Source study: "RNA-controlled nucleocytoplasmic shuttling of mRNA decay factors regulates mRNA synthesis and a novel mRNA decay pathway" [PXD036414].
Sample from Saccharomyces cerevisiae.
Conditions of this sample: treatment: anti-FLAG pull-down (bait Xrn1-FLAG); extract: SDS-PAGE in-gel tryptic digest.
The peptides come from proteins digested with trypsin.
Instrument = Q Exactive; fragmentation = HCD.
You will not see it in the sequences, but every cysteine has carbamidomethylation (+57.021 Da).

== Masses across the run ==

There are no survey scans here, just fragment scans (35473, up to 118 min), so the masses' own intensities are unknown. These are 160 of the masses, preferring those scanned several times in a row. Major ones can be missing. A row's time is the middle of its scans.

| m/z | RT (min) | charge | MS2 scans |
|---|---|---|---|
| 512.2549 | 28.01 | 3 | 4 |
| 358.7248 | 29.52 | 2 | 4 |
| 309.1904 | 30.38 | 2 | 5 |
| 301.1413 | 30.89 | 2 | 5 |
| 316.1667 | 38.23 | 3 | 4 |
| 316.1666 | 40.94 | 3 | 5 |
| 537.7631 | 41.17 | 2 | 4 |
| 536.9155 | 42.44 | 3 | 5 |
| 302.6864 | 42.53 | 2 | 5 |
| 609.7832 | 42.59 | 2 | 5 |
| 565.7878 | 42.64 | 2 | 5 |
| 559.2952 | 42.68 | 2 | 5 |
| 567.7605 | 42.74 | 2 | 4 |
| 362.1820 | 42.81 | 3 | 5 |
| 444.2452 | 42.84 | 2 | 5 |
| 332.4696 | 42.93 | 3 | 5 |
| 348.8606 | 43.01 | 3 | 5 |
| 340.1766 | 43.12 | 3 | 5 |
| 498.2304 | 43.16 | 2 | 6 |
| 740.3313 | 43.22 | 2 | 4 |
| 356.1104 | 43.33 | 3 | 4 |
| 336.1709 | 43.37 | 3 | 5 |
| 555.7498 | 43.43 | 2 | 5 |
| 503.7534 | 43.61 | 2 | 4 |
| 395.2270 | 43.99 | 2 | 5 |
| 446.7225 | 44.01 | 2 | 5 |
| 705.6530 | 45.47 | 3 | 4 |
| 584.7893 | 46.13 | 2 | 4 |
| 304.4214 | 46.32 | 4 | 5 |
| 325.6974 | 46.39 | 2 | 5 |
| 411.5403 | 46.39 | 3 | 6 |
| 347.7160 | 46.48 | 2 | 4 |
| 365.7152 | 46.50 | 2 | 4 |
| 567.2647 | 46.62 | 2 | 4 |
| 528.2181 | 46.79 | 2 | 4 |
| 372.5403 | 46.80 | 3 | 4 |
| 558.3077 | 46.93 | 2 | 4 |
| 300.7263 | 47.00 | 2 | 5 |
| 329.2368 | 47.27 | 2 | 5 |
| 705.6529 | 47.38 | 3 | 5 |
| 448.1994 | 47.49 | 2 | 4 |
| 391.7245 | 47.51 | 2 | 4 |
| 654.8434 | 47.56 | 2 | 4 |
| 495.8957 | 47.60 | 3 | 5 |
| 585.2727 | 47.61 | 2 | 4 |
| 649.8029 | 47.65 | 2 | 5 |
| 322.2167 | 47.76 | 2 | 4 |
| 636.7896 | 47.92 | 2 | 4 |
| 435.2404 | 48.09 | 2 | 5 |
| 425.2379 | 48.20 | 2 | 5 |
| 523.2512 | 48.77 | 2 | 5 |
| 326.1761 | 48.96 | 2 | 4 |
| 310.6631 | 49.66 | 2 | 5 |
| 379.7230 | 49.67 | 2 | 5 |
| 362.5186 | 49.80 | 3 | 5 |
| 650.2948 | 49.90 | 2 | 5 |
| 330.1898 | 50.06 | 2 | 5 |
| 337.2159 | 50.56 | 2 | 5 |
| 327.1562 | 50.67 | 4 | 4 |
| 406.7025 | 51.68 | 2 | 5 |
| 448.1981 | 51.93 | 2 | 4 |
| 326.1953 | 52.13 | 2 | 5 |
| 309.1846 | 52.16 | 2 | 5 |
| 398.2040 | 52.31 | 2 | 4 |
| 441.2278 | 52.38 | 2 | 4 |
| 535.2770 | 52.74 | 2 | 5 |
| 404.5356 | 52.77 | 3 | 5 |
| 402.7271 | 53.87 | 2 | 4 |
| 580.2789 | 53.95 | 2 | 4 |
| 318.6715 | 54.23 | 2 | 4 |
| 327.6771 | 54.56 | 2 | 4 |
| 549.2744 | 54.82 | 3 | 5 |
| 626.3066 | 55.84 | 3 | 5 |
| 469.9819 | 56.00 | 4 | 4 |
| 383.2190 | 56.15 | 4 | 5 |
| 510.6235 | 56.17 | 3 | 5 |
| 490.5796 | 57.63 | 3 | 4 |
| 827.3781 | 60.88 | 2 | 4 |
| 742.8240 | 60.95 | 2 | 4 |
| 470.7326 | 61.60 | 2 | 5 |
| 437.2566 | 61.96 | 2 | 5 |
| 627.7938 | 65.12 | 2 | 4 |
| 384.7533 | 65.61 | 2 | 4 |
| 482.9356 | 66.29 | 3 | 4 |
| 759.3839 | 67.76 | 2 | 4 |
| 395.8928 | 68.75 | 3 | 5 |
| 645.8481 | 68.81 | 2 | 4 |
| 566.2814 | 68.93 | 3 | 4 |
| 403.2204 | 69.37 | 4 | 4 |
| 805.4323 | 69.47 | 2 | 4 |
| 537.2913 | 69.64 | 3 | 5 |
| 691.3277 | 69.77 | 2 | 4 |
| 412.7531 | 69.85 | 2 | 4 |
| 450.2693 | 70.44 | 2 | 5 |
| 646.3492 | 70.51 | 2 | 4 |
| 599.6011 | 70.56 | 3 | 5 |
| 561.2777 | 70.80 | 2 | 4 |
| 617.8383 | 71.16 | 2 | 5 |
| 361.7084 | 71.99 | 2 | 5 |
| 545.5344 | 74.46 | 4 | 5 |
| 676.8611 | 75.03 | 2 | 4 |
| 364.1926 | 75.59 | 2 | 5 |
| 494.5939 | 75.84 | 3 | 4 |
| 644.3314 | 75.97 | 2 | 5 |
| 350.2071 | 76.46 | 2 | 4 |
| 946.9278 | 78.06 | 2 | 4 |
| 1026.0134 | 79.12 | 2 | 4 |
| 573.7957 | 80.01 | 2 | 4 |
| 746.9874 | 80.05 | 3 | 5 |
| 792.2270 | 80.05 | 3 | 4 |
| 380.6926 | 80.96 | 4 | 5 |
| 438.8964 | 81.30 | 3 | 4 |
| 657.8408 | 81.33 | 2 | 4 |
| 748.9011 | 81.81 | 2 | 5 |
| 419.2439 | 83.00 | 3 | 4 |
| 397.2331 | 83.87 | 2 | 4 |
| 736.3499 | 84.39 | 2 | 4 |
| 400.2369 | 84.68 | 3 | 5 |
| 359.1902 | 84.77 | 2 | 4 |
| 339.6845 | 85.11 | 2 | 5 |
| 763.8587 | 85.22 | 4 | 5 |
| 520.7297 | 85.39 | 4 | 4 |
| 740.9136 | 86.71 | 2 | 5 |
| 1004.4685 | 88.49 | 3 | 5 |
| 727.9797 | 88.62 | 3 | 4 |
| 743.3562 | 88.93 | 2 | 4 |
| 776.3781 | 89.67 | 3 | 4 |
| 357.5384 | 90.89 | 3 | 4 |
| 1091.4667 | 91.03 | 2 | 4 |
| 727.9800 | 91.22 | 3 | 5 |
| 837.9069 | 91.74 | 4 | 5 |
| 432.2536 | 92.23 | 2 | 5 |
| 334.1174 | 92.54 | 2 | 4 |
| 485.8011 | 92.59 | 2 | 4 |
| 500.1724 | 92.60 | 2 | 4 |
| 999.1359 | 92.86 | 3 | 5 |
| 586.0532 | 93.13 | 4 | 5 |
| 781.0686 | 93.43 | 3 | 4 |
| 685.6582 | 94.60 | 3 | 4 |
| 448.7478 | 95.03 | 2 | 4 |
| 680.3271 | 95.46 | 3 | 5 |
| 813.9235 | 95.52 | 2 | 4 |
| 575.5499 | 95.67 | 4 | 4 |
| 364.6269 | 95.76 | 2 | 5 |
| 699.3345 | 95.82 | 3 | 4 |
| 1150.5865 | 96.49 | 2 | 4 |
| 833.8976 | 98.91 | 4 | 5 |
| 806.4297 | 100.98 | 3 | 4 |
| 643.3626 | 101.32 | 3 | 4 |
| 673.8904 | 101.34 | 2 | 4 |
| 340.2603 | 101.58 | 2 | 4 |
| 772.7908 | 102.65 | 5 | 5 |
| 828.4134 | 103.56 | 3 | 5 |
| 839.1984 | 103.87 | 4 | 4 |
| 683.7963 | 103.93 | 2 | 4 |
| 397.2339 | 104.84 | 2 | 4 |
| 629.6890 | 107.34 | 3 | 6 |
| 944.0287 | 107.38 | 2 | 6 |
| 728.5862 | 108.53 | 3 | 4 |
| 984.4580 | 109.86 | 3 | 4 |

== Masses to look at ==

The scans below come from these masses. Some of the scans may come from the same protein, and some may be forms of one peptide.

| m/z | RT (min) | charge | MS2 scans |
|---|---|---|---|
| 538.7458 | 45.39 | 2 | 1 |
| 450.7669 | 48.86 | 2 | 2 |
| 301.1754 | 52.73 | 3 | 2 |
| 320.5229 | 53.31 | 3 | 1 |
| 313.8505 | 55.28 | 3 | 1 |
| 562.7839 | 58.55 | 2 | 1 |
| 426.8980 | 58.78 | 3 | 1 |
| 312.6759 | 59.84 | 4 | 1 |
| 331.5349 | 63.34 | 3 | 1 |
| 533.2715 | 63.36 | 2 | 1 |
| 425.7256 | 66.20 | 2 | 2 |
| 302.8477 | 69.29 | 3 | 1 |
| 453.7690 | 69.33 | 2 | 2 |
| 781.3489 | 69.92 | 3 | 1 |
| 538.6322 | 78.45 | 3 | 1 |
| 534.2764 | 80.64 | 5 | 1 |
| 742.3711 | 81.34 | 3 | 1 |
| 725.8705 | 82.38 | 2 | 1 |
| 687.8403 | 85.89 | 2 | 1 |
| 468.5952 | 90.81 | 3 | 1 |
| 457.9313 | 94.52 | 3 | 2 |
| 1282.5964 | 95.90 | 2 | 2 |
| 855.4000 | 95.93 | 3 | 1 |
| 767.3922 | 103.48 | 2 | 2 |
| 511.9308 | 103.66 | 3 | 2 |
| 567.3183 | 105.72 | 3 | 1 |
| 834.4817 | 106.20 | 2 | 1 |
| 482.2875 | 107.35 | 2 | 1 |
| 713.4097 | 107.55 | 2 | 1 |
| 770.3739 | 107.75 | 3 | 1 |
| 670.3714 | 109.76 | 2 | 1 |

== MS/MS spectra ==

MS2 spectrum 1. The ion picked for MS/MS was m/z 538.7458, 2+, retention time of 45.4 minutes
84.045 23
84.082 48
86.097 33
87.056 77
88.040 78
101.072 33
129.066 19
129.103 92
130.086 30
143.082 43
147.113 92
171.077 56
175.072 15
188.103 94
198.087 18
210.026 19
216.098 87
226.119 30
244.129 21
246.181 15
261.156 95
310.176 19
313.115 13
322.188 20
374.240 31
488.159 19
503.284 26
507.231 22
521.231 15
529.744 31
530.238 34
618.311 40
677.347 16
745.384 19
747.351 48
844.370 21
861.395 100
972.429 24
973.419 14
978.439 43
Best hit: NTNEDEINK [firm]
Protein: Uncharacterized protein YKL023W (YKL023W, P36103)
Assignments:
* 147.11 = y1+ +K
* 261.16 = y2+ +N
* 374.24 = y3+ +I
* 503.28 = y4+ +E
* 618.31 = y5+ +D
* 747.35 = y6+ +E
* 861.40 = y7+ +N
* 216.10 = b2+ +NT
* 129.10 = y1-H2O+
* 130.09 = y1-NH3+
* 244.13 = y2-NH3+
* 844.37 = y7-NH3+
* 198.09 = b2-H2O+
* 313.12 = b3-NH3+
* 87.06 = a1+
* 188.10 = a2+
* 529.74 = precursor-H2O++
* 530.24 = precursor-NH3++
* 488.16 = internal-NEDE
* 84.05 = Imm-E-H2O
* 84.08 = Imm-K-NH3
* 86.10 = Imm-L/I
* 88.04 = Imm-D

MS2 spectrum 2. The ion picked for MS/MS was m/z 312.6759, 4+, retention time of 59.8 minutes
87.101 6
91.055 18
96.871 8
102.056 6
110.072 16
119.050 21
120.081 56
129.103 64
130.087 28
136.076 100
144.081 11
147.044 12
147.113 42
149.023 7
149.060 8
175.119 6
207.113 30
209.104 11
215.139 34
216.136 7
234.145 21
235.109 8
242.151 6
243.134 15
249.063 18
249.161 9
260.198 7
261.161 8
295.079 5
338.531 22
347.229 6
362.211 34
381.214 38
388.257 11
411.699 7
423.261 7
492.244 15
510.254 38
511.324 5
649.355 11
Best hit: YAHVKPEYLK [firm]
Protein: Ubiquitin carboxyl-terminal hydrolase 15 (UBP15, P50101)
Assignments:
* 147.11 = y1+ +K
* 260.20 = y2+ +L
* 423.26 = y3+ +Y
* 649.36 = y5+ +PE
* 338.53 = y8+++ +HVK
* 362.21 = y9+++ +A
* 235.11 = b2+ +YA
* 129.10 = y1-H2O+
* 130.09 = y1-NH3+
* 207.11 = a2+
* 102.06 = Imm-E
* 110.07 = Imm-H
* 136.08 = Imm-Y

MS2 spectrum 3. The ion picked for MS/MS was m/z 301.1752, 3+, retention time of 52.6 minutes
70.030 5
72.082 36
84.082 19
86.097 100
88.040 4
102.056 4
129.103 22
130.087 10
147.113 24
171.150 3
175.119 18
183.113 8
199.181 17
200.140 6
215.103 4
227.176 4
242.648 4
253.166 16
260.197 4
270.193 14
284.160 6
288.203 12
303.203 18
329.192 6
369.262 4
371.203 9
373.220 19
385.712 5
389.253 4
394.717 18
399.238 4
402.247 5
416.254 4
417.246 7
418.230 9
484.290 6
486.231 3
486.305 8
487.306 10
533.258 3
Best hit: LRVDN[Deamidated]GVK [firm]
Protein: Eukaryotic translation initiation factor 2A (YGR054W, P53235)
Assignments:
* 147.11 = y1+ +K
* 303.20 = y3+ +GV
* 418.23 = y4+ +N[Deamidated]
* 533.26 = y5+ +D
* 394.72 = y7++ +RV
* 270.19 = b2+ +LR
* 369.26 = b3+ +V
* 484.29 = b4+ +D
* 242.65 = b4++
* 129.10 = y1-H2O+
* 130.09 = y1-NH3+
* 385.71 = y7-H2O++
* 253.17 = b2-NH3+
* 215.10 = internal-VD
* 371.20 = internal-RVD
* 486.23 = internal-RVDN[Deamidated]
* 72.08 = Imm-V
* 84.08 = Imm-K-NH3
* 86.10 = Imm-L/I
* 88.04 = Imm-D

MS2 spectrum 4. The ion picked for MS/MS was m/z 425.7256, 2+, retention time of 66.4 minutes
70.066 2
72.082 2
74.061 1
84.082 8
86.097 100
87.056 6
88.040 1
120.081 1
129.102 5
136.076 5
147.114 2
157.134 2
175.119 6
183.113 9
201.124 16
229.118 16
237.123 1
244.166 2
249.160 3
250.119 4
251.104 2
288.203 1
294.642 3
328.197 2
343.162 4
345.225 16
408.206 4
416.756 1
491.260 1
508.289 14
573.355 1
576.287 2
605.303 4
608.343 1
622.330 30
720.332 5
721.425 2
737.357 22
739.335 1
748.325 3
Best hit: LDNYGLR [firm]
Protein: Eukaryotic translation initiation factor 2A (YGR054W, P53235)
Assignments:
* 175.12 = y1+ +R
* 288.20 = y2+ +L
* 345.23 = y3+ +G
* 508.29 = y4+ +Y
* 622.33 = y5+ +N
* 737.36 = y6+ +D
* 229.12 = b2+ +LD
* 343.16 = b3+ +N
* 328.20 = y3-NH3+
* 491.26 = y4-NH3+
* 605.30 = y5-NH3+
* 720.33 = y6-NH3+
* 201.12 = a2+
* 86.10 = Imm-L/I
* 87.06 = Imm-N
* 88.04 = Imm-D
* 136.08 = Imm-Y

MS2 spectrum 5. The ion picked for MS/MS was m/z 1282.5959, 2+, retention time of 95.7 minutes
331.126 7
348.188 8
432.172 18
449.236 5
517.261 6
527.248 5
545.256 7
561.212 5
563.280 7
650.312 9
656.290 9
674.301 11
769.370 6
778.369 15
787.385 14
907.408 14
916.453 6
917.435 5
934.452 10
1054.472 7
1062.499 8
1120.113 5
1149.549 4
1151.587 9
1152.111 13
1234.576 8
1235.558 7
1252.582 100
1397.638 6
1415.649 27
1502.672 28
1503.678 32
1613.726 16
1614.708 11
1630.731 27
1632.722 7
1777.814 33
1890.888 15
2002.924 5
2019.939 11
Best hit: TSQDIELFQSYPTFEQSNTNSK [firm]
Protein: Eukaryotic translation initiation factor 2A (YGR054W, P53235)
Assignments:
* 348.19 = y3+ +NSK
* 449.24 = y4+ +T
* 563.28 = y5+ +N
* 650.31 = y6+ +S
* 778.37 = y7+ +Q
* 907.41 = y8+ +E
* 1054.47 = y9+ +F
* 1252.58 = y11+ +PT
* 1415.65 = y12+ +Y
* 1502.67 = y13+ +S
* 1630.73 = y14+ +Q
* 1777.81 = y15+ +F
* 1890.89 = y16+ +L
* 2019.94 = y17+ +E
* 432.17 = b4+
* 545.26 = b5+ +I
* 674.30 = b6+ +E
* 787.39 = b7+ +L
* 934.45 = b8+ +F
* 1062.50 = b9+ +Q
* 1149.55 = b10+ +S
* 1234.58 = y11-H2O+
* 1235.56 = y11-NH3+
* 1397.64 = y12-H2O+
* 1613.73 = y14-NH3+
* 2002.92 = y17-NH3+
* 527.25 = b5-H2O+
* 656.29 = b6-H2O+
* 769.37 = b7-H2O+
* 916.45 = b8-H2O+
* 917.44 = b8-NH3+
* 517.26 = a5+
* 331.13 = internal-SQD
* 1503.68 = y13+ isotope

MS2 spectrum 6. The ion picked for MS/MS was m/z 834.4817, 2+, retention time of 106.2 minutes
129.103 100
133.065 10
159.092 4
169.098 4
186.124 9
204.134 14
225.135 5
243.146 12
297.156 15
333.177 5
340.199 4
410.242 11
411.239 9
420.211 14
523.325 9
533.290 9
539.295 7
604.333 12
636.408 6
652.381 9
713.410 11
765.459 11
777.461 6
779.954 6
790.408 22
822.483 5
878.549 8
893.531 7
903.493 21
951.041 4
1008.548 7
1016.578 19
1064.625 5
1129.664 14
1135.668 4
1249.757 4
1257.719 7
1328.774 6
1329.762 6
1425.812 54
Best hit: GGKPAQLIIWALSEGK [firm]
Protein: Eukaryotic translation initiation factor 2A (YGR054W, P53235)
Assignments:
* 204.13 = y2+ +GK
* 333.18 = y3+ +E
* 420.21 = y4+ +S
* 533.29 = y5+ +L
* 604.33 = y6+ +A
* 790.41 = y7+ +W
* 903.49 = y8+ +I
* 1016.58 = y9+ +I
* 1129.66 = y10+ +L
* 1257.72 = y11+ +Q
* 1328.77 = y12+ +A
* 1425.81 = y13+ +P
* 713.41 = y13++
* 777.46 = y14++ +K
* 243.15 = b3+ +GGK
* 340.20 = b4+ +P
* 411.24 = b5+ +A
* 539.30 = b6+ +Q
* 652.38 = b7+ +L
* 765.46 = b8+ +I
* 878.55 = b9+ +I
* 1064.63 = b10+ +W
* 1135.67 = b11+ +A
* 129.10 = y1-H2O+
* 186.12 = y2-H2O+
* 225.14 = b3-H2O+
* 169.10 = internal-PA
* 297.16 = internal-PAQ
* 410.24 = internal-PAQL
* 523.33 = internal-PAQLI
* 636.41 = internal-PAQLII
* 159.09 = Imm-W

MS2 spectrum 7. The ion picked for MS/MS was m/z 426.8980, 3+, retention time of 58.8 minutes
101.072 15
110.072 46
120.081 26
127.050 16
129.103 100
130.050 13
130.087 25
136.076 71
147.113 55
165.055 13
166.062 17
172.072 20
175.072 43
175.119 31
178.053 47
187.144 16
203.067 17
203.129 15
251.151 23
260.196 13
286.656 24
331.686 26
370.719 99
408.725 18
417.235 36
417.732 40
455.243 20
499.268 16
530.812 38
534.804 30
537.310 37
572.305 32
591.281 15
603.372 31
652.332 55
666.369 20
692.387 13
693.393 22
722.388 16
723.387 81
Best hit: GNVVHSLPQ[Deamidated]QAK [speculative]; or GNVVHSLPQQ[Deamidated]AK [speculative]
The site of the modification is ambiguous.
Protein: Eukaryotic translation initiation factor 2A (YGR054W, P53235), if the peptide is right
Assignments (top candidate):
* 147.11 = y1+ +K
* 572.31 = y5+
* 286.66 = y5++
* 455.24 = y8++ +HSL
* 172.07 = b2+ +GN
* 129.10 = y1-H2O+
* 130.09 = y1-NH3+
* 101.07 = Imm-Q
* 110.07 = Imm-H

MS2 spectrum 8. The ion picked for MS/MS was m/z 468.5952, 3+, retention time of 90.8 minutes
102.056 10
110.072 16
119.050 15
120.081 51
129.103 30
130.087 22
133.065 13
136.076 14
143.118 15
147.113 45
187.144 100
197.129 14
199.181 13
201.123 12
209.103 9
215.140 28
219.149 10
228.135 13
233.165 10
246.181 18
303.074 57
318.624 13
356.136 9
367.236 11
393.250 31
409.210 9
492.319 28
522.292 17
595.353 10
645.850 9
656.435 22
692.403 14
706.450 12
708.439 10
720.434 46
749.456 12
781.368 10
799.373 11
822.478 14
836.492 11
Best hit: IW[Dioxidation]HVSGSLVFVK [good]
Protein: Eukaryotic translation initiation factor 2A (YGR054W, P53235)
Assignments:
* 147.11 = y1+ +K
* 246.18 = y2+ +V
* 393.25 = y3+ +F
* 197.13 = y3++
* 492.32 = y4+ +V
* 749.46 = y7+ +GSL
* 836.49 = y8+ +S
* 645.85 = y11++ +W[Dioxidation]HV
* 799.37 = b7+
* 129.10 = y1-H2O+
* 130.09 = y1-NH3+
* 781.37 = b7-H2O+
* 110.07 = Imm-H
* 120.08 = Imm-F

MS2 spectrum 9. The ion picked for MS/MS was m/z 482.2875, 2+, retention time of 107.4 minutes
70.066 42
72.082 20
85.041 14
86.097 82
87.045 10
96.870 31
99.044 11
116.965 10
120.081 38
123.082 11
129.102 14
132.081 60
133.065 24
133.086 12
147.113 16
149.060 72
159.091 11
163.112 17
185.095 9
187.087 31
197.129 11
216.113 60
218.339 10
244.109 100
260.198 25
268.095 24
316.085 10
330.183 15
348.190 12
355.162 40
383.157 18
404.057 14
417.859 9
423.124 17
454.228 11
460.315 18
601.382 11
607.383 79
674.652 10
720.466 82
Best hit: GWIFSLIK [firm]
Protein: RQC trigger complex subunit CUE3 (CUE3, P53137)
Assignments:
* 147.11 = y1+ +K
* 260.20 = y2+ +I
* 460.32 = y4+ +SL
* 607.38 = y5+ +F
* 720.47 = y6+ +I
* 244.11 = b2+ +GW
* 129.10 = y1-H2O+
* 216.11 = a2+
* 330.18 = internal-IFS-H2O
* 348.19 = internal-IFS
* 86.10 = Imm-L/I
* 120.08 = Imm-F
* 159.09 = Imm-W

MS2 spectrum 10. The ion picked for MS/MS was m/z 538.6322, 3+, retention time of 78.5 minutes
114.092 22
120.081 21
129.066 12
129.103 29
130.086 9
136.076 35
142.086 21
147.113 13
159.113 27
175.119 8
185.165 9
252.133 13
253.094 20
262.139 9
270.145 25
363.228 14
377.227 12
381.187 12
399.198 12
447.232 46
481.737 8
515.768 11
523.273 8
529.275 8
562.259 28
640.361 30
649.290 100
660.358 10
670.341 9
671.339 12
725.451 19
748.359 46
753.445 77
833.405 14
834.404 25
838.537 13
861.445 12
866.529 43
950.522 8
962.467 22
Best hit: ICRPLIIVSDGQSR [firm]
Protein: DNA-directed RNA polymerase III subunit RPC2 (RET1, P22276)
Assignments:
* 175.12 = y1+ +R
* 447.23 = y4+ +GQS
* 562.26 = y5+ +D
* 649.29 = y6+ +S
* 748.36 = y7+ +V
* 861.45 = y8+ +I
* 640.36 = b5+
* 753.45 = b6+ +I
* 377.23 = b6++
* 866.53 = b7+ +I
* 725.45 = a6+
* 838.54 = a7+

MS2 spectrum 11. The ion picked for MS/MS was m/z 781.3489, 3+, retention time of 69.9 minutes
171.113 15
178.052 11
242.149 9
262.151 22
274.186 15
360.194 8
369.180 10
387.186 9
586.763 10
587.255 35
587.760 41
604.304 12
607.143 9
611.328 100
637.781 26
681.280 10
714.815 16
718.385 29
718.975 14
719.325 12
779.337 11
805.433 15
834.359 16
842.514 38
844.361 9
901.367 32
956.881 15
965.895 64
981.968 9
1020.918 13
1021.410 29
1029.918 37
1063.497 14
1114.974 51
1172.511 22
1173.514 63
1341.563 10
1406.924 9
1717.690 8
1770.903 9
Best hit: IGLQEDEESYDTKDDSNEVR [firm]
Protein: RQC trigger complex subunit CUE3 (CUE3, P53137)
Assignments:
* 274.19 = y2+ +VR
* 604.30 = y5+ +SNE
* 719.33 = y6+ +D
* 834.36 = y7+ +D
* 1063.50 = y9+ +TK
* 714.82 = y12++ +SYD
* 779.34 = y13++ +E
* 901.37 = y15++ +DE
* 965.90 = y16++ +E
* 1029.92 = y17++ +Q
* 1114.97 = y19++ +GL
* 171.11 = b2+ +IG
* 956.88 = y16-H2O++
* 1020.92 = y17-H2O++
* 1021.41 = y17-NH3++

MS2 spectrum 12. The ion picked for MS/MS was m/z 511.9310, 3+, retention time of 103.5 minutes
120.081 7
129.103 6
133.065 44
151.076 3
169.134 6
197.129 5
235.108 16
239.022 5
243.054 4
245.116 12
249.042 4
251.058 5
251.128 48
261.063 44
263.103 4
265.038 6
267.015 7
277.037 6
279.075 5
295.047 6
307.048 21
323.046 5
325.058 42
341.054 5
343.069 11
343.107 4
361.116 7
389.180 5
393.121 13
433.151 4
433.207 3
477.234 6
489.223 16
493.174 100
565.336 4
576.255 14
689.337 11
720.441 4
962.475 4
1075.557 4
Best hit: DFPVISSVLSPCGR [good]
Protein: Eukaryotic translation initiation factor 2A (YGR054W, P53235)
Assignments:
* 489.22 = y4+
* 245.12 = y4++
* 576.26 = y5+ +S
* 689.34 = y6+ +L
* 962.48 = y9+ +SSV
* 1075.56 = y10+ +I
* 263.10 = b2+ +DF
* 235.11 = a2+
* 120.08 = Imm-F

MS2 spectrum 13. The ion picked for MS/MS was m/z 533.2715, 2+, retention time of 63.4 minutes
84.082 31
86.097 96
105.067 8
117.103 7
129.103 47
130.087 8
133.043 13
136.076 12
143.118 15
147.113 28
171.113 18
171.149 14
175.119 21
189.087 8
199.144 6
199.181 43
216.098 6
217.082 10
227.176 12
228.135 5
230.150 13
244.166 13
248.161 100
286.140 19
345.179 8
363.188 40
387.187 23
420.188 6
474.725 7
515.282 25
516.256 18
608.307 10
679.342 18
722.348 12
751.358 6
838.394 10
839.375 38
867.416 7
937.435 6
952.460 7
Best hit: ILCAYNSPK [good]
Protein: Squalene epoxidase ERG1 (ERG1, P32476)
Assignments:
* 147.11 = y1+ +K
* 244.17 = y2+ +P
* 608.31 = y5+ +YNS
* 679.34 = y6+ +A
* 839.38 = y7+ +C
* 420.19 = y7++
* 952.46 = y8+ +L
* 227.18 = b2+ +IL
* 129.10 = y1-H2O+
* 130.09 = y1-NH3+
* 199.18 = a2+
* 84.08 = Imm-K-NH3
* 86.10 = Imm-L/I
* 133.04 = Imm-C(cam)
* 136.08 = Imm-Y

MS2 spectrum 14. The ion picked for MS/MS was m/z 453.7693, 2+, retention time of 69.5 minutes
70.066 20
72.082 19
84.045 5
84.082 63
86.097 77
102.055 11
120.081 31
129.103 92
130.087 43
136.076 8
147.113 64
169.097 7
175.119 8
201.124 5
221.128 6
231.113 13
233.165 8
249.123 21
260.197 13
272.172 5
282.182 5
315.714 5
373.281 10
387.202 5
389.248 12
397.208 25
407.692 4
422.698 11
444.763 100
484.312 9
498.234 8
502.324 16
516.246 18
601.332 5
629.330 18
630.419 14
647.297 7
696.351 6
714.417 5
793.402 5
Best hit: EFKELLK [firm]
Protein: Eukaryotic translation initiation factor 2A (YGR054W, P53235)
Assignments:
* 147.11 = y1+ +K
* 260.20 = y2+ +L
* 373.28 = y3+ +L
* 502.32 = y4+ +E
* 630.42 = y5+ +K
* 315.71 = y5++
* 389.25 = y6++ +F
* 129.10 = y1-H2O+
* 130.09 = y1-NH3+
* 484.31 = y4-H2O+
* 387.20 = b3-H2O+
* 516.25 = b4-H2O+
* 629.33 = b5-H2O+
* 102.06 = a1+
* 249.12 = a2+
* 444.76 = precursor-H2O++
* 84.05 = Imm-E-H2O
* 84.08 = Imm-K-NH3
* 86.10 = Imm-L/I
* 120.08 = Imm-F

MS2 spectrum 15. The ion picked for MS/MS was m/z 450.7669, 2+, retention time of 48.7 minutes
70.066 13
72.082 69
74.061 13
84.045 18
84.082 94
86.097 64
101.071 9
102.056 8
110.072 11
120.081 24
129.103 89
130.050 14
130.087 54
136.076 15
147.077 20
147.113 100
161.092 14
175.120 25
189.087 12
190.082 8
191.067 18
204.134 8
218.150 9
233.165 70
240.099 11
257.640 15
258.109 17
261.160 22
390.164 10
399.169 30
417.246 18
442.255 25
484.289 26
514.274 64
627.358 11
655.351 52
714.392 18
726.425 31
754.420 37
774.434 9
Against scan 3, this peptide measures about 0.98 Da lighter. Recurring here: that scan's b4+ and y1+. Shifted by that mass: that scan's y4+ to 417.25.
Best hit: LRVDNGVK [good]
Protein: Eukaryotic translation initiation factor 2A (YGR054W, P53235)
Assignments:
* 147.11 = y1+ +K
* 417.25 = y4+ +NGV
* 484.29 = b4+
* 655.35 = b6+ +NG
* 754.42 = b7+ +V
* 129.10 = y1-H2O+
* 130.09 = y1-NH3+
* 627.36 = a6+
* 726.43 = a7+
* 442.26 = precursor-NH3++
* 72.08 = Imm-V
* 84.08 = Imm-K-NH3
* 86.10 = Imm-L/I

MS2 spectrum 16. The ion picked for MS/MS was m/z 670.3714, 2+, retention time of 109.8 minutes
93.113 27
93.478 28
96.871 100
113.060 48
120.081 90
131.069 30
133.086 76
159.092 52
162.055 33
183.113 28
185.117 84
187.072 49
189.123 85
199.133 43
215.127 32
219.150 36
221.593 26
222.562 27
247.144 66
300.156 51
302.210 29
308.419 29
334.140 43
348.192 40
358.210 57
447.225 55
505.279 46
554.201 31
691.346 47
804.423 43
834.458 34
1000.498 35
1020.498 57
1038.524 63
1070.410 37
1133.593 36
Best hit: VFTPFLFGELIG [good]
Protein: Squalene epoxidase ERG1 (ERG1, P32476)
Assignments:
* 189.12 = y2+ +IG
* 302.21 = y3+ +L
* 247.14 = b2+ +VF
* 348.19 = b3+ +T
* 1038.52 = b9+
* 834.46 = b7-H2O+
* 1133.59 = b10-H2O+
* 219.15 = a2+
* 300.16 = internal-GEL
* 334.14 = internal-FGE
* 358.21 = internal-PFL
* 447.23 = internal-LFGE
* 505.28 = internal-PFLF
* 691.35 = internal-PFLFGE
* 120.08 = Imm-F

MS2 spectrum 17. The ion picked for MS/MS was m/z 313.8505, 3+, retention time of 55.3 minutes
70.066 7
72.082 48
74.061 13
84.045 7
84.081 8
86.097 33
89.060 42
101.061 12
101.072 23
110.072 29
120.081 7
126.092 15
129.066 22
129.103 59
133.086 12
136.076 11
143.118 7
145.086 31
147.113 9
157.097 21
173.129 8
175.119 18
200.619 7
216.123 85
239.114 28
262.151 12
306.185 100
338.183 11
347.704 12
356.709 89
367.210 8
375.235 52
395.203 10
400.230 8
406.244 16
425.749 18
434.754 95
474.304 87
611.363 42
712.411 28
Best hit: AGVTHVLSR [firm]
Protein: DNA-directed RNA polymerase III subunit RPC2 (RET1, P22276)
Assignments:
* 175.12 = y1+ +R
* 262.15 = y2+ +S
* 375.24 = y3+ +L
* 474.30 = y4+ +V
* 611.36 = y5+ +H
* 306.19 = y5++
* 712.41 = y6+ +T
* 356.71 = y6++
* 406.24 = y7++ +V
* 434.75 = y8++ +G
* 129.07 = b2+ +AG
* 347.70 = y6-H2O++
* 425.75 = y8-H2O++
* 101.07 = a2+
* 129.10 = internal-GV-CO
* 157.10 = internal-GV
* 239.11 = internal-TH
* 338.18 = internal-VTH
* 395.20 = internal-GVTH
* 72.08 = Imm-V
* 74.06 = Imm-T
* 86.10 = Imm-L/I
* 110.07 = Imm-H

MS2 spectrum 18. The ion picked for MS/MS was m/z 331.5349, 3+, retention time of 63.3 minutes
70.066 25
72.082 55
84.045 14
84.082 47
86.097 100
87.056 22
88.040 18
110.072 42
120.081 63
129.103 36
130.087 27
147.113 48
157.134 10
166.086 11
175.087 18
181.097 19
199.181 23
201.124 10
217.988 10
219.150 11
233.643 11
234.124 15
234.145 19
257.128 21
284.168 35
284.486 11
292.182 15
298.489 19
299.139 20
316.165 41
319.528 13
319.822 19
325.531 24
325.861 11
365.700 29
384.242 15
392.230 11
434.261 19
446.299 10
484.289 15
Best hit: QPALHSVLK [firm]
Protein: eIF-2-alpha kinase activator GCN1 (GCN1, P33892)
Assignments:
* 147.11 = y1+ +K
* 446.30 = y4+ +SVL
* 292.18 = y5++ +H
* 384.24 = y7++ +AL
* 129.10 = y1-H2O+
* 130.09 = y1-NH3+
* 392.23 = b4-H2O+
* 325.53 = precursor-H2O+++
* 325.86 = precursor-NH3+++
* 70.07 = Imm-P
* 72.08 = Imm-V
* 84.05 = Imm-Q-NH3
* 84.08 = Imm-K-NH3
* 86.10 = Imm-L/I
* 110.07 = Imm-H

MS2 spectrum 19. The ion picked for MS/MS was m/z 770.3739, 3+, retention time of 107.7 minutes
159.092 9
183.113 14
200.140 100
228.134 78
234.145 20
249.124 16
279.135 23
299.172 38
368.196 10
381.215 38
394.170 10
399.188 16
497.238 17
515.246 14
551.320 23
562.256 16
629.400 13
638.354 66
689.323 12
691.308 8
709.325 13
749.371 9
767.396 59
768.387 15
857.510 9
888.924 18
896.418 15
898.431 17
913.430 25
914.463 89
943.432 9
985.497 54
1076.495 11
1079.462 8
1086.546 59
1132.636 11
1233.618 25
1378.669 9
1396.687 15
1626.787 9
Best hit: NIASEPATEYFTAFESGIFSK [firm]
Protein: Dolichyl-diphosphooligosaccharide--protein glycosyltransferase subunit 1 (OST1, P41543)
Assignments:
* 234.15 = y2+ +SK
* 381.22 = y3+ +F
* 551.32 = y5+ +GI
* 638.35 = y6+ +S
* 767.40 = y7+ +E
* 914.46 = y8+ +F
* 985.50 = y9+ +A
* 1086.55 = y10+ +T
* 1233.62 = y11+ +F
* 1396.69 = y12+ +Y
* 1626.79 = y14+ +TE
* 228.13 = b2+ +NI
* 299.17 = b3+ +A
* 515.25 = b5+ +SE
* 913.43 = b9+
* 1076.50 = b10+ +Y
* 1378.67 = y12-H2O+
* 888.92 = y16-H2O++
* 368.20 = b4-H2O+
* 497.24 = b5-H2O+
* 200.14 = a2+
* 249.12 = internal-FT
* 399.19 = internal-EPAT
* 562.26 = internal-PATEY
* 709.33 = internal-PATEYF

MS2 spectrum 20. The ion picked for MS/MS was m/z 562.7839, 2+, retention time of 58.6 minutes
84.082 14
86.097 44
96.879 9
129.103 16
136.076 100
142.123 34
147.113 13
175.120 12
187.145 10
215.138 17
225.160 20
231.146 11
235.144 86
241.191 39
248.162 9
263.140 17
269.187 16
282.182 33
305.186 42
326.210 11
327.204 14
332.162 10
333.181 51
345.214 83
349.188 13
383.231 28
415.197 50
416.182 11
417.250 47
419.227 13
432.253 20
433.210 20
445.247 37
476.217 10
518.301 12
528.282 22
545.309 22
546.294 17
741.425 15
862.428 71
Best hit: YVSNELSNAK [good]
Protein: Phospholipid-transporting ATPase NEO1 (NEO1, P40527)
Assignments:
* 147.11 = y1+ +K
* 419.23 = y4+ +SNA
* 862.43 = y8+
* 263.14 = b2+ +YV
* 129.10 = y1-H2O+
* 332.16 = b3-H2O+
* 235.14 = a2+
* 84.08 = Imm-K-NH3
* 86.10 = Imm-L/I
* 136.08 = Imm-Y

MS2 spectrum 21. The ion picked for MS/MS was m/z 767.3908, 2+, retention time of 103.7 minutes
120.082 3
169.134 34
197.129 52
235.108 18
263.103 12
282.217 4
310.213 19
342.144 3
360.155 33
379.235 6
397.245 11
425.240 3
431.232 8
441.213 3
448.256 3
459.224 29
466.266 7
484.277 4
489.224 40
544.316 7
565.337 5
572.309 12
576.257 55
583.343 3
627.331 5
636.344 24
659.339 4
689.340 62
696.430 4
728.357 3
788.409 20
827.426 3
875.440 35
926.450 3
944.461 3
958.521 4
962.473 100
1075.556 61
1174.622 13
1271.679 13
The same neutral mass as scan 12, in a different charge state and at about the same time. The peaks in common include that scan's b2+, y4+, y5+, y6+, y9+ and y10+.
Best hit: DFPVISSVLSPCGR [firm]
Protein: Eukaryotic translation initiation factor 2A (YGR054W, P53235)
Assignments:
* 489.22 = y4+
* 576.26 = y5+ +S
* 689.34 = y6+ +L
* 788.41 = y7+ +V
* 875.44 = y8+ +S
* 962.47 = y9+ +S
* 1075.56 = y10+ +I
* 1174.62 = y11+ +V
* 1271.68 = y12+ +P
* 636.34 = y12++
* 263.10 = b2+ +DF
* 360.16 = b3+ +P
* 459.22 = b4+ +V
* 572.31 = b5+ +I
* 659.34 = b6+ +S
* 958.52 = b9+ +SVL
* 944.46 = y9-H2O+
* 627.33 = y12-H2O++
* 342.14 = b3-H2O+
* 441.21 = b4-H2O+
* 728.36 = b7-H2O+
* 827.43 = b8-H2O+
* 235.11 = a2+
* 431.23 = a4+
* 544.32 = a5+
* 169.13 = internal-PV-CO
* 197.13 = internal-PV
* 310.21 = internal-PVI
* 397.25 = internal-PVIS
* 484.28 = internal-PVISS
* 583.34 = internal-PVISSV
* 120.08 = Imm-F

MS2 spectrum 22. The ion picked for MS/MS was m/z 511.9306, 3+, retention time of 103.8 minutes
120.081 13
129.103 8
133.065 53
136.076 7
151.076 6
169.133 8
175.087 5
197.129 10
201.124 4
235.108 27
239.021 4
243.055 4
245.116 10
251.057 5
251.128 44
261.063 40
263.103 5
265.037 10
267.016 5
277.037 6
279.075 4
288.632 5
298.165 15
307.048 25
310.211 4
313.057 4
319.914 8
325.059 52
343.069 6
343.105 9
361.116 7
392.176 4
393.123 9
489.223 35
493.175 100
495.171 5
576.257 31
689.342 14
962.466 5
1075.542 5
The same precursor as scan 12 and at about the same time. Recurring here: that scan's b2+, y4+, y4++, y5+, y6+ and y9+.
Best hit: DFPVISSVLSPCGR [firm]
Protein: Eukaryotic translation initiation factor 2A (YGR054W, P53235)
Assignments:
* 392.18 = y3+ +CGR
* 489.22 = y4+ +P
* 245.12 = y4++
* 576.26 = y5+ +S
* 288.63 = y5++
* 689.34 = y6+ +L
* 962.47 = y9+ +SSV
* 263.10 = b2+ +DF
* 235.11 = a2+
* 310.21 = internal-PVI
* 120.08 = Imm-F

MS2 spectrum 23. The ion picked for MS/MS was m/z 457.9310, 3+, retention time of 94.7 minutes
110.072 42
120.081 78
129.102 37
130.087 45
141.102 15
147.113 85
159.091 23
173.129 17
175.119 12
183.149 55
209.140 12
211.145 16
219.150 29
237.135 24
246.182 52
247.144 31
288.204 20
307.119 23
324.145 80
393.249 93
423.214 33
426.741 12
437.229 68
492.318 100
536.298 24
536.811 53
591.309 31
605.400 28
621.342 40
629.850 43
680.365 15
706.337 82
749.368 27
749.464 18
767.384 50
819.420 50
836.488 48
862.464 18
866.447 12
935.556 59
Against scan 8, this peptide measures about 31.99 Da lighter. Recurring here: that scan's y1+, y2+, y3+, y4+ and y8+. Moved by the same mass, divided by the ion's charge: scan 8's b7+ to 767.38, y11++ to 629.85.
Best hit: IWHVSGSLVFVK [firm]
Protein: Eukaryotic translation initiation factor 2A (YGR054W, P53235)
Assignments:
* 147.11 = y1+ +K
* 246.18 = y2+ +V
* 393.25 = y3+ +F
* 492.32 = y4+ +V
* 605.40 = y5+ +L
* 836.49 = y8+ +SGS
* 935.56 = y9+ +V
* 536.81 = y10++ +H
* 629.85 = y11++ +W
* 437.23 = b3+ +IWH
* 536.30 = b4+ +V
* 767.38 = b7+ +SGS
* 129.10 = y1-H2O+
* 130.09 = y1-NH3+
* 621.34 = y11-NH3++
* 749.37 = b7-H2O+
* 862.46 = b8-H2O+
* 209.14 = internal-HV-CO
* 219.15 = internal-VF-CO
* 237.14 = internal-HV
* 247.14 = internal-VF
* 324.15 = internal-WH
* 423.21 = internal-WHV
* 110.07 = Imm-H
* 120.08 = Imm-F
* 159.09 = Imm-W

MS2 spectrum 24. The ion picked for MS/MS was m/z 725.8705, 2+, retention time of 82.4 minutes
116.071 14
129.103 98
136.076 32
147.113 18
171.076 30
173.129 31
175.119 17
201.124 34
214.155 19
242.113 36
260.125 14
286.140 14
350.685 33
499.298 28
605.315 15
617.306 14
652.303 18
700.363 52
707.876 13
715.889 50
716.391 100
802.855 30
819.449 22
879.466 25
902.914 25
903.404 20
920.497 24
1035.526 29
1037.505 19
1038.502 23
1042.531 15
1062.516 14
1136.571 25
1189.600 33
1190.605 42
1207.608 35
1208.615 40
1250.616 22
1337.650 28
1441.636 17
Best hit: ISNTDTTLEDLTK [firm]
Protein: eIF-2-alpha kinase activator GCN1 (GCN1, P33892)
Assignments:
* 147.11 = y1+ +K
* 605.32 = y5+
* 819.45 = y7+ +TL
* 920.50 = y8+ +T
* 1035.53 = y9+ +D
* 1136.57 = y10+ +T
* 1250.62 = y11+ +N
* 1337.65 = y12+ +S
* 201.12 = b2+ +IS
* 129.10 = y1-H2O+
* 173.13 = a2+

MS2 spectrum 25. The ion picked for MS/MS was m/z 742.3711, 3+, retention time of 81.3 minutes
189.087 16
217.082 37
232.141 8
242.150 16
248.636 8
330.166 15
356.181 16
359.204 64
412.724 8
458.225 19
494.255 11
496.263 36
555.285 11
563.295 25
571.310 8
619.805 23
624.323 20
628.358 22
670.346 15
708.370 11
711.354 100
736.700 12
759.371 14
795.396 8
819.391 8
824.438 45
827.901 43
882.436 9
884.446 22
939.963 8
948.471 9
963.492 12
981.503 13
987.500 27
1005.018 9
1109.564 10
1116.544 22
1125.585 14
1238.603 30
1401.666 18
Best hit: SELQIHSSVQEYISQHPSR [firm]
Protein: Eukaryotic translation initiation factor 2A (YGR054W, P53235)
Assignments:
* 359.20 = y3+ +PSR
* 496.26 = y4+ +H
* 248.64 = y4++
* 624.32 = y5+ +Q
* 711.35 = y6+ +S
* 356.18 = y6++
* 824.44 = y7+ +I
* 412.72 = y7++
* 987.50 = y8+ +Y
* 494.26 = y8++
* 1116.54 = y9+ +E
* 759.37 = y13++
* 827.90 = y14++ +H
* 884.45 = y15++ +I
* 948.47 = y16++ +Q
* 1005.02 = y17++ +L
* 670.35 = y17+++
* 217.08 = b2+ +SE
* 330.17 = b3+ +L
* 458.23 = b4+ +Q
* 571.31 = b5+ +I
* 708.37 = b6+ +H
* 795.40 = b7+ +S
* 882.44 = b8+ +S
* 981.50 = b9+ +V
* 1109.56 = b10+ +Q
* 555.29 = b10++
* 1238.60 = b11+ +E
* 619.81 = b11++
* 1401.67 = b12+ +Y
* 819.39 = y14-NH3++
* 939.96 = y16-NH3++
* 963.49 = b9-H2O+
* 189.09 = a2+
* 736.70 = precursor-NH3+++
* 242.15 = internal-LQ

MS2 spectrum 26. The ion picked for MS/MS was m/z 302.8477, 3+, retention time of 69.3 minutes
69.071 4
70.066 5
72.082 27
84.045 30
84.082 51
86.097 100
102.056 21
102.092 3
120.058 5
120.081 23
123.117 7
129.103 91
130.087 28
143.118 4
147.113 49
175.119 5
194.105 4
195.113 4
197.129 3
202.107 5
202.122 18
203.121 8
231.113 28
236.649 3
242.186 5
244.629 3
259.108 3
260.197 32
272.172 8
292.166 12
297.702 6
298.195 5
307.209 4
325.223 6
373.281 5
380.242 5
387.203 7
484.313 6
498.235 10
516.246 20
The same neutral mass as scan 14, in a different charge state and at about the same time. The peaks in common include that scan's y1+, y2+ and y3+.
Best hit: EFKELLK [firm]
Protein: Eukaryotic translation initiation factor 2A (YGR054W, P53235)
Assignments:
* 147.11 = y1+ +K
* 260.20 = y2+ +L
* 373.28 = y3+ +L
* 129.10 = y1-H2O+
* 130.09 = y1-NH3+
* 242.19 = y2-H2O+
* 484.31 = y4-H2O+
* 380.24 = y6-H2O++
* 259.11 = b2-H2O+
* 387.20 = b3-H2O+
* 194.11 = b3-H2O++
* 516.25 = b4-H2O+
* 102.06 = a1+
* 84.05 = Imm-E-H2O
* 84.08 = Imm-K-NH3
* 86.10 = Imm-L/I
* 120.08 = Imm-F

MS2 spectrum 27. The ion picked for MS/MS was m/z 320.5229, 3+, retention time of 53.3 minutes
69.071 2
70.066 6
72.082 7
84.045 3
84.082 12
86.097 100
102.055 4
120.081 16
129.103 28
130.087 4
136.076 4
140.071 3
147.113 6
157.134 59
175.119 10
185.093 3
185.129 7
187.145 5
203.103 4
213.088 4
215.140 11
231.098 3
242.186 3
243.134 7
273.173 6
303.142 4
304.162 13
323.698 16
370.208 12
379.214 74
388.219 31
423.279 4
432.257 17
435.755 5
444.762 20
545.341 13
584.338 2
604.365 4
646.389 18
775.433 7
Best hit: AIETLKER [firm]
Protein: Eukaryotic translation initiation factor 2A (YGR054W, P53235)
Assignments:
* 175.12 = y1+ +R
* 304.16 = y2+ +E
* 432.26 = y3+ +K
* 545.34 = y4+ +L
* 273.17 = y4++
* 646.39 = y5+ +T
* 323.70 = y5++
* 775.43 = y6+ +E
* 388.22 = y6++
* 444.76 = y7++ +I
* 185.13 = b2+ +AI
* 379.21 = y6-H2O++
* 435.76 = y7-H2O++
* 157.13 = a2+
* 187.15 = internal-TL-CO
* 203.10 = internal-ET-CO
* 213.09 = internal-ET-H2O
* 215.14 = internal-TL
* 231.10 = internal-ET
* 242.19 = internal-LK
* 243.13 = internal-IE
* 84.05 = Imm-E-H2O
* 84.08 = Imm-K-NH3
* 86.10 = Imm-L/I
* 102.06 = Imm-E

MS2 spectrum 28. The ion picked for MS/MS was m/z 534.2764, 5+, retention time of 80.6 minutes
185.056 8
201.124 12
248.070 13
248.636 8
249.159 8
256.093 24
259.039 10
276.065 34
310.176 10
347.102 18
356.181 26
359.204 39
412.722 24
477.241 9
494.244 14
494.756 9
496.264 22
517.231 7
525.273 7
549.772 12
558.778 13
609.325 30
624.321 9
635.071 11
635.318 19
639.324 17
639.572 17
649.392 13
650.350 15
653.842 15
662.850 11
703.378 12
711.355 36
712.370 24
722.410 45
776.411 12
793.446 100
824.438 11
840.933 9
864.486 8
Relative to scan 25, the neutral mass is about 442.25 Da heavier. Recurring here: that scan's y3+, y4+, y4++, y5+, y6+, y6++, y7+ and y7++. Moved by the same mass, divided by the ion's charge: that scan's b10++ to 776.41 (b14++ here), b11++ to 840.93 (b15++ here).
Best hit: ISNKSELQIHSSVQEYISQHPSR [good]
Protein: Eukaryotic translation initiation factor 2A (YGR054W, P53235)
Assignments:
* 359.20 = y3+ +PSR
* 496.26 = y4+ +H
* 248.64 = y4++
* 624.32 = y5+ +Q
* 711.36 = y6+ +S
* 356.18 = y6++
* 824.44 = y7+ +I
* 412.72 = y7++
* 558.78 = y9++ +EY
* 201.12 = b2+ +IS
* 662.85 = b12++
* 776.41 = b14++ +VQ
* 840.93 = b15++ +E
* 549.77 = y9-H2O++
* 653.84 = b12-H2O++
* 703.38 = b13-H2O++

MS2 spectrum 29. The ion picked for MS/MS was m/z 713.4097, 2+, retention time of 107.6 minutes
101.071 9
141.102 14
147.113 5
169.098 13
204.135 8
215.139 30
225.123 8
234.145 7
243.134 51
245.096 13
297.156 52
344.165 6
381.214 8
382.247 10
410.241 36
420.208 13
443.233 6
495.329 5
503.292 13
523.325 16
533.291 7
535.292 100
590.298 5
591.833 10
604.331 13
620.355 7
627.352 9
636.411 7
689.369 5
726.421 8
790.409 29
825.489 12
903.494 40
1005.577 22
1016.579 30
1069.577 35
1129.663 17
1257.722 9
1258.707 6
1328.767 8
Compared with scan 6, this peptide measures about 242.14 Da lighter. Recurring here: that scan's y5+, y6+, y7+, y8+, y9+, y10+, y11+ and y12+. Moved by the same mass: scan 6's b5+ to 169.10 (b2+ here), b6+ to 297.16 (b3+ here), b7+ to 410.24 (b4+ here), b8+ to 523.33 (b5+ here), b9+ to 636.41 (b6+ here).
Best hit: PAQLIIWALSEGK [firm]
Protein: Eukaryotic translation initiation factor 2A (YGR054W, P53235)
Assignments:
* 147.11 = y1+ +K
* 204.14 = y2+ +G
* 420.21 = y4+ +SE
* 533.29 = y5+ +L
* 604.33 = y6+ +A
* 790.41 = y7+ +W
* 903.49 = y8+ +I
* 1016.58 = y9+ +I
* 1129.66 = y10+ +L
* 1257.72 = y11+ +Q
* 1328.77 = y12+ +A
* 169.10 = b2+ +PA
* 297.16 = b3+ +Q
* 410.24 = b4+ +L
* 523.33 = b5+ +I
* 636.41 = b6+ +I
* 620.36 = y11-H2O++
* 141.10 = a2+
* 382.25 = a4+
* 495.33 = a5+
* 101.07 = Imm-Q

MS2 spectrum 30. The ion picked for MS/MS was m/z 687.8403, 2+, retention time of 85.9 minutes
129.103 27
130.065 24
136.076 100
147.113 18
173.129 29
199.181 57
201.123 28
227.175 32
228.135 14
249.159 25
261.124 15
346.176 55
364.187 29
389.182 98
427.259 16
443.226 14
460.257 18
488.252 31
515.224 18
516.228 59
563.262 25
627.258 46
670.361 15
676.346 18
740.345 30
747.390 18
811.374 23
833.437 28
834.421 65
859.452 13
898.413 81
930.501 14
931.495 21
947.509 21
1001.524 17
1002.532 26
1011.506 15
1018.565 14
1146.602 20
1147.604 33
Best hit: LSYISALGM[Oxidation]M[Oxidation]TR [firm]
Protein: DNA-directed RNA polymerase III subunit RPC2 (RET1, P22276)
Assignments:
* 627.26 = y5+
* 740.35 = y6+ +L
* 811.37 = y7+ +A
* 898.41 = y8+ +S
* 1011.51 = y9+ +I
* 201.12 = b2+ +LS
* 364.19 = b3+ +Y
* 563.26 = y5-CH4SO+
* 676.35 = y6-CH4SO+
* 346.18 = b3-H2O+
* 173.13 = a2+
* 136.08 = Imm-Y

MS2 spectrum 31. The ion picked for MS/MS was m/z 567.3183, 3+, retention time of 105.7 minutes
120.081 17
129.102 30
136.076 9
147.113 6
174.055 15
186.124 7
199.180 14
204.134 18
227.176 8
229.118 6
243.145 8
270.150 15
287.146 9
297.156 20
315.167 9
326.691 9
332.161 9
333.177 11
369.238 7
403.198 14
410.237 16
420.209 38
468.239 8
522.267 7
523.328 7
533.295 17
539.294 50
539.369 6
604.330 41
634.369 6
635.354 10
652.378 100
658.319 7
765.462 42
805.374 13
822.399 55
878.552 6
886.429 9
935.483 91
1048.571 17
Against scan 6, this peptide measures about 31.98 Da heavier. Shared peaks include that scan's b7+, b8+, b9+, y2+, y3+, y4+, y5+ and y6+. Moved by the same mass: scan 6's y7+ to 822.40, y8+ to 935.48, y9+ to 1048.57.
Best hit: GGKPAQLIIW[Dioxidation]ALSEGK [good]
Protein: Eukaryotic translation initiation factor 2A (YGR054W, P53235)
Assignments:
* 147.11 = y1+ +K
* 204.13 = y2+ +G
* 333.18 = y3+ +E
* 420.21 = y4+ +S
* 533.30 = y5+ +L
* 604.33 = y6+ +A
* 822.40 = y7+ +W[Dioxidation]
* 935.48 = y8+ +I
* 1048.57 = y9+ +I
* 243.15 = b3+ +GGK
* 539.29 = b6+ +PAQ
* 270.15 = b6++
* 652.38 = b7+ +L
* 326.69 = b7++
* 765.46 = b8+ +I
* 878.55 = b9+ +I
* 129.10 = y1-H2O+
* 186.12 = y2-H2O+
* 315.17 = y3-H2O+
* 805.37 = y7-NH3+
* 522.27 = b6-NH3+
* 634.37 = b7-H2O+
* 635.35 = b7-NH3+
* 199.18 = internal-LI-CO
* 227.18 = internal-LI
* 297.16 = internal-PAQ
* 332.16 = internal-IW[Dioxidation]
* 403.20 = internal-IW[Dioxidation]A
* 410.24 = internal-PAQL
* 523.33 = internal-PAQLI

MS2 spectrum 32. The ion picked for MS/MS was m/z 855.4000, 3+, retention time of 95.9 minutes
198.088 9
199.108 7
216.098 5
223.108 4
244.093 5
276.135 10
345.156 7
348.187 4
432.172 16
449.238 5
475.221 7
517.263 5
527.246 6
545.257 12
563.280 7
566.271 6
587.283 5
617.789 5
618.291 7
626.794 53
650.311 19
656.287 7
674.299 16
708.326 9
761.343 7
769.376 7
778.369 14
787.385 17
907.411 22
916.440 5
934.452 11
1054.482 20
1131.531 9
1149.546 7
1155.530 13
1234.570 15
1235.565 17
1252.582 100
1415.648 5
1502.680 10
Same neutral mass as scan 5, in a different charge state and at about the same time. Shared peaks include scan 5's y5+, y6+, y7+, y8+, y9+, y11+, y12+ and y13+.
Best hit: TSQDIELFQSYPTFEQSNTNSK [firm]
Protein: Eukaryotic translation initiation factor 2A (YGR054W, P53235)
Assignments:
* 348.19 = y3+ +NSK
* 449.24 = y4+ +T
* 563.28 = y5+ +N
* 650.31 = y6+ +S
* 778.37 = y7+ +Q
* 907.41 = y8+ +E
* 1054.48 = y9+ +F
* 1155.53 = y10+ +T
* 1252.58 = y11+ +P
* 626.79 = y11++
* 1415.65 = y12+ +Y
* 708.33 = y12++
* 1502.68 = y13+ +S
* 432.17 = b4+
* 545.26 = b5+ +I
* 674.30 = b6+ +E
* 787.39 = b7+ +L
* 934.45 = b8+ +F
* 1149.55 = b10+ +QS
* 761.34 = y7-NH3+
* 1234.57 = y11-H2O+
* 1235.57 = y11-NH3+
* 617.79 = y11-H2O++
* 527.25 = b5-H2O+
* 656.29 = b6-H2O+
* 769.38 = b7-H2O+
* 916.44 = b8-H2O+
* 1131.53 = b10-H2O+
* 517.26 = a5+
* 198.09 = internal-SQ-H2O
* 199.11 = internal-PT
* 216.10 = internal-SQ
* 244.09 = internal-QD
* 276.14 = internal-FQ
* 475.22 = internal-PTFE
* 618.29 = y11-H2O++ isotope

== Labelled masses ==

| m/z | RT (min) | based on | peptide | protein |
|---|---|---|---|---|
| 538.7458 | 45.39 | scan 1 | NTNEDEINK | YKL023W |
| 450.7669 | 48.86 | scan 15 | LRVDNGVK | YGR054W |
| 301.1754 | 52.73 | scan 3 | LRVDN[Deamidated]GVK | YGR054W |
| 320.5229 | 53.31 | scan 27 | AIETLKER | YGR054W |
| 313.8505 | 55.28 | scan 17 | AGVTHVLSR | RET1 |
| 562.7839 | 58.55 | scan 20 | YVSNELSNAK | NEO1 |
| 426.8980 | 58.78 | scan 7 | GNVVHSLPQ[Deamidated]QAK (only a guess) | YGR054W, if the peptide is right |
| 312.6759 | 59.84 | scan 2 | YAHVKPEYLK | UBP15 |
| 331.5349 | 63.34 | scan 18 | QPALHSVLK | GCN1 |
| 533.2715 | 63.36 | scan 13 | ILCAYNSPK | ERG1 |
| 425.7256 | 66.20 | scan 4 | LDNYGLR | YGR054W |
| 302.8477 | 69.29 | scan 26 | EFKELLK | YGR054W |
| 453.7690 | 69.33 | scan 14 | EFKELLK | YGR054W |
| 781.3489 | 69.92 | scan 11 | IGLQEDEESYDTKDDSNEVR | CUE3 |
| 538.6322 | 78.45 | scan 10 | ICRPLIIVSDGQSR | RET1 |
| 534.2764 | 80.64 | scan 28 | ISNKSELQIHSSVQEYISQHPSR | YGR054W |
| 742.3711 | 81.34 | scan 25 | SELQIHSSVQEYISQHPSR | YGR054W |
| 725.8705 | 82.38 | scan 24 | ISNTDTTLEDLTK | GCN1 |
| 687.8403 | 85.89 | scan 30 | LSYISALGM[Oxidation]M[Oxidation]TR | RET1 |
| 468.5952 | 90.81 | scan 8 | IW[Dioxidation]HVSGSLVFVK | YGR054W |
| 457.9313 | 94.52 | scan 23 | IWHVSGSLVFVK | YGR054W |
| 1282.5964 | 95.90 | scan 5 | TSQDIELFQSYPTFEQSNTNSK | YGR054W |
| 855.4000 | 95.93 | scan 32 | TSQDIELFQSYPTFEQSNTNSK | YGR054W |
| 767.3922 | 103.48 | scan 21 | DFPVISSVLSPCGR | YGR054W |
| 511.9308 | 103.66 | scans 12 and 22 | DFPVISSVLSPCGR | YGR054W |
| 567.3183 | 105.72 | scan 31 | GGKPAQLIIW[Dioxidation]ALSEGK | YGR054W |
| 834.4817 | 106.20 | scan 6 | GGKPAQLIIWALSEGK | YGR054W |
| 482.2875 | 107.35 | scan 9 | GWIFSLIK | CUE3 |
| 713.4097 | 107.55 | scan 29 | PAQLIIWALSEGK | YGR054W |
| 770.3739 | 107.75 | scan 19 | NIASEPATEYFTAFESGIFSK | OST1 |
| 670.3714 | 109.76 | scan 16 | VFTPFLFGELIG | ERG1 |

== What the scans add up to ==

- Scans 3, 4, 5, 6, 8, 12, 14, 15, 21, 22, 23, 25, 26, 27, 28, 29, 31 and 32: 11 peptides of Eukaryotic translation initiation factor 2A (YGR054W, P53235). These scans cover residues 9-44, 141-147, 205-220, 400-426, 469-491 and 602-609 of its 642 residues. Scan 7 may belong here too.
- Scans 9 and 11: 2 peptides of RQC trigger complex subunit CUE3 (CUE3, P53137). These scans cover residues 109-116 and 453-472 of its 624 residues.
- Scans 10, 17 and 30: 3 peptides of DNA-directed RNA polymerase III subunit RPC2 (RET1, P22276). These scans cover residues 452-472 and 608-621 of its 1149 residues.
- Scans 13 and 16: 2 peptides of Squalene epoxidase ERG1 (ERG1, P32476). These scans cover residues 270-278 and 485-496 of its 496 residues.
- Scans 18 and 24: 2 peptides of eIF-2-alpha kinase activator GCN1 (GCN1, P33892). These scans cover residues 236-244 and 364-376 of its 2672 residues.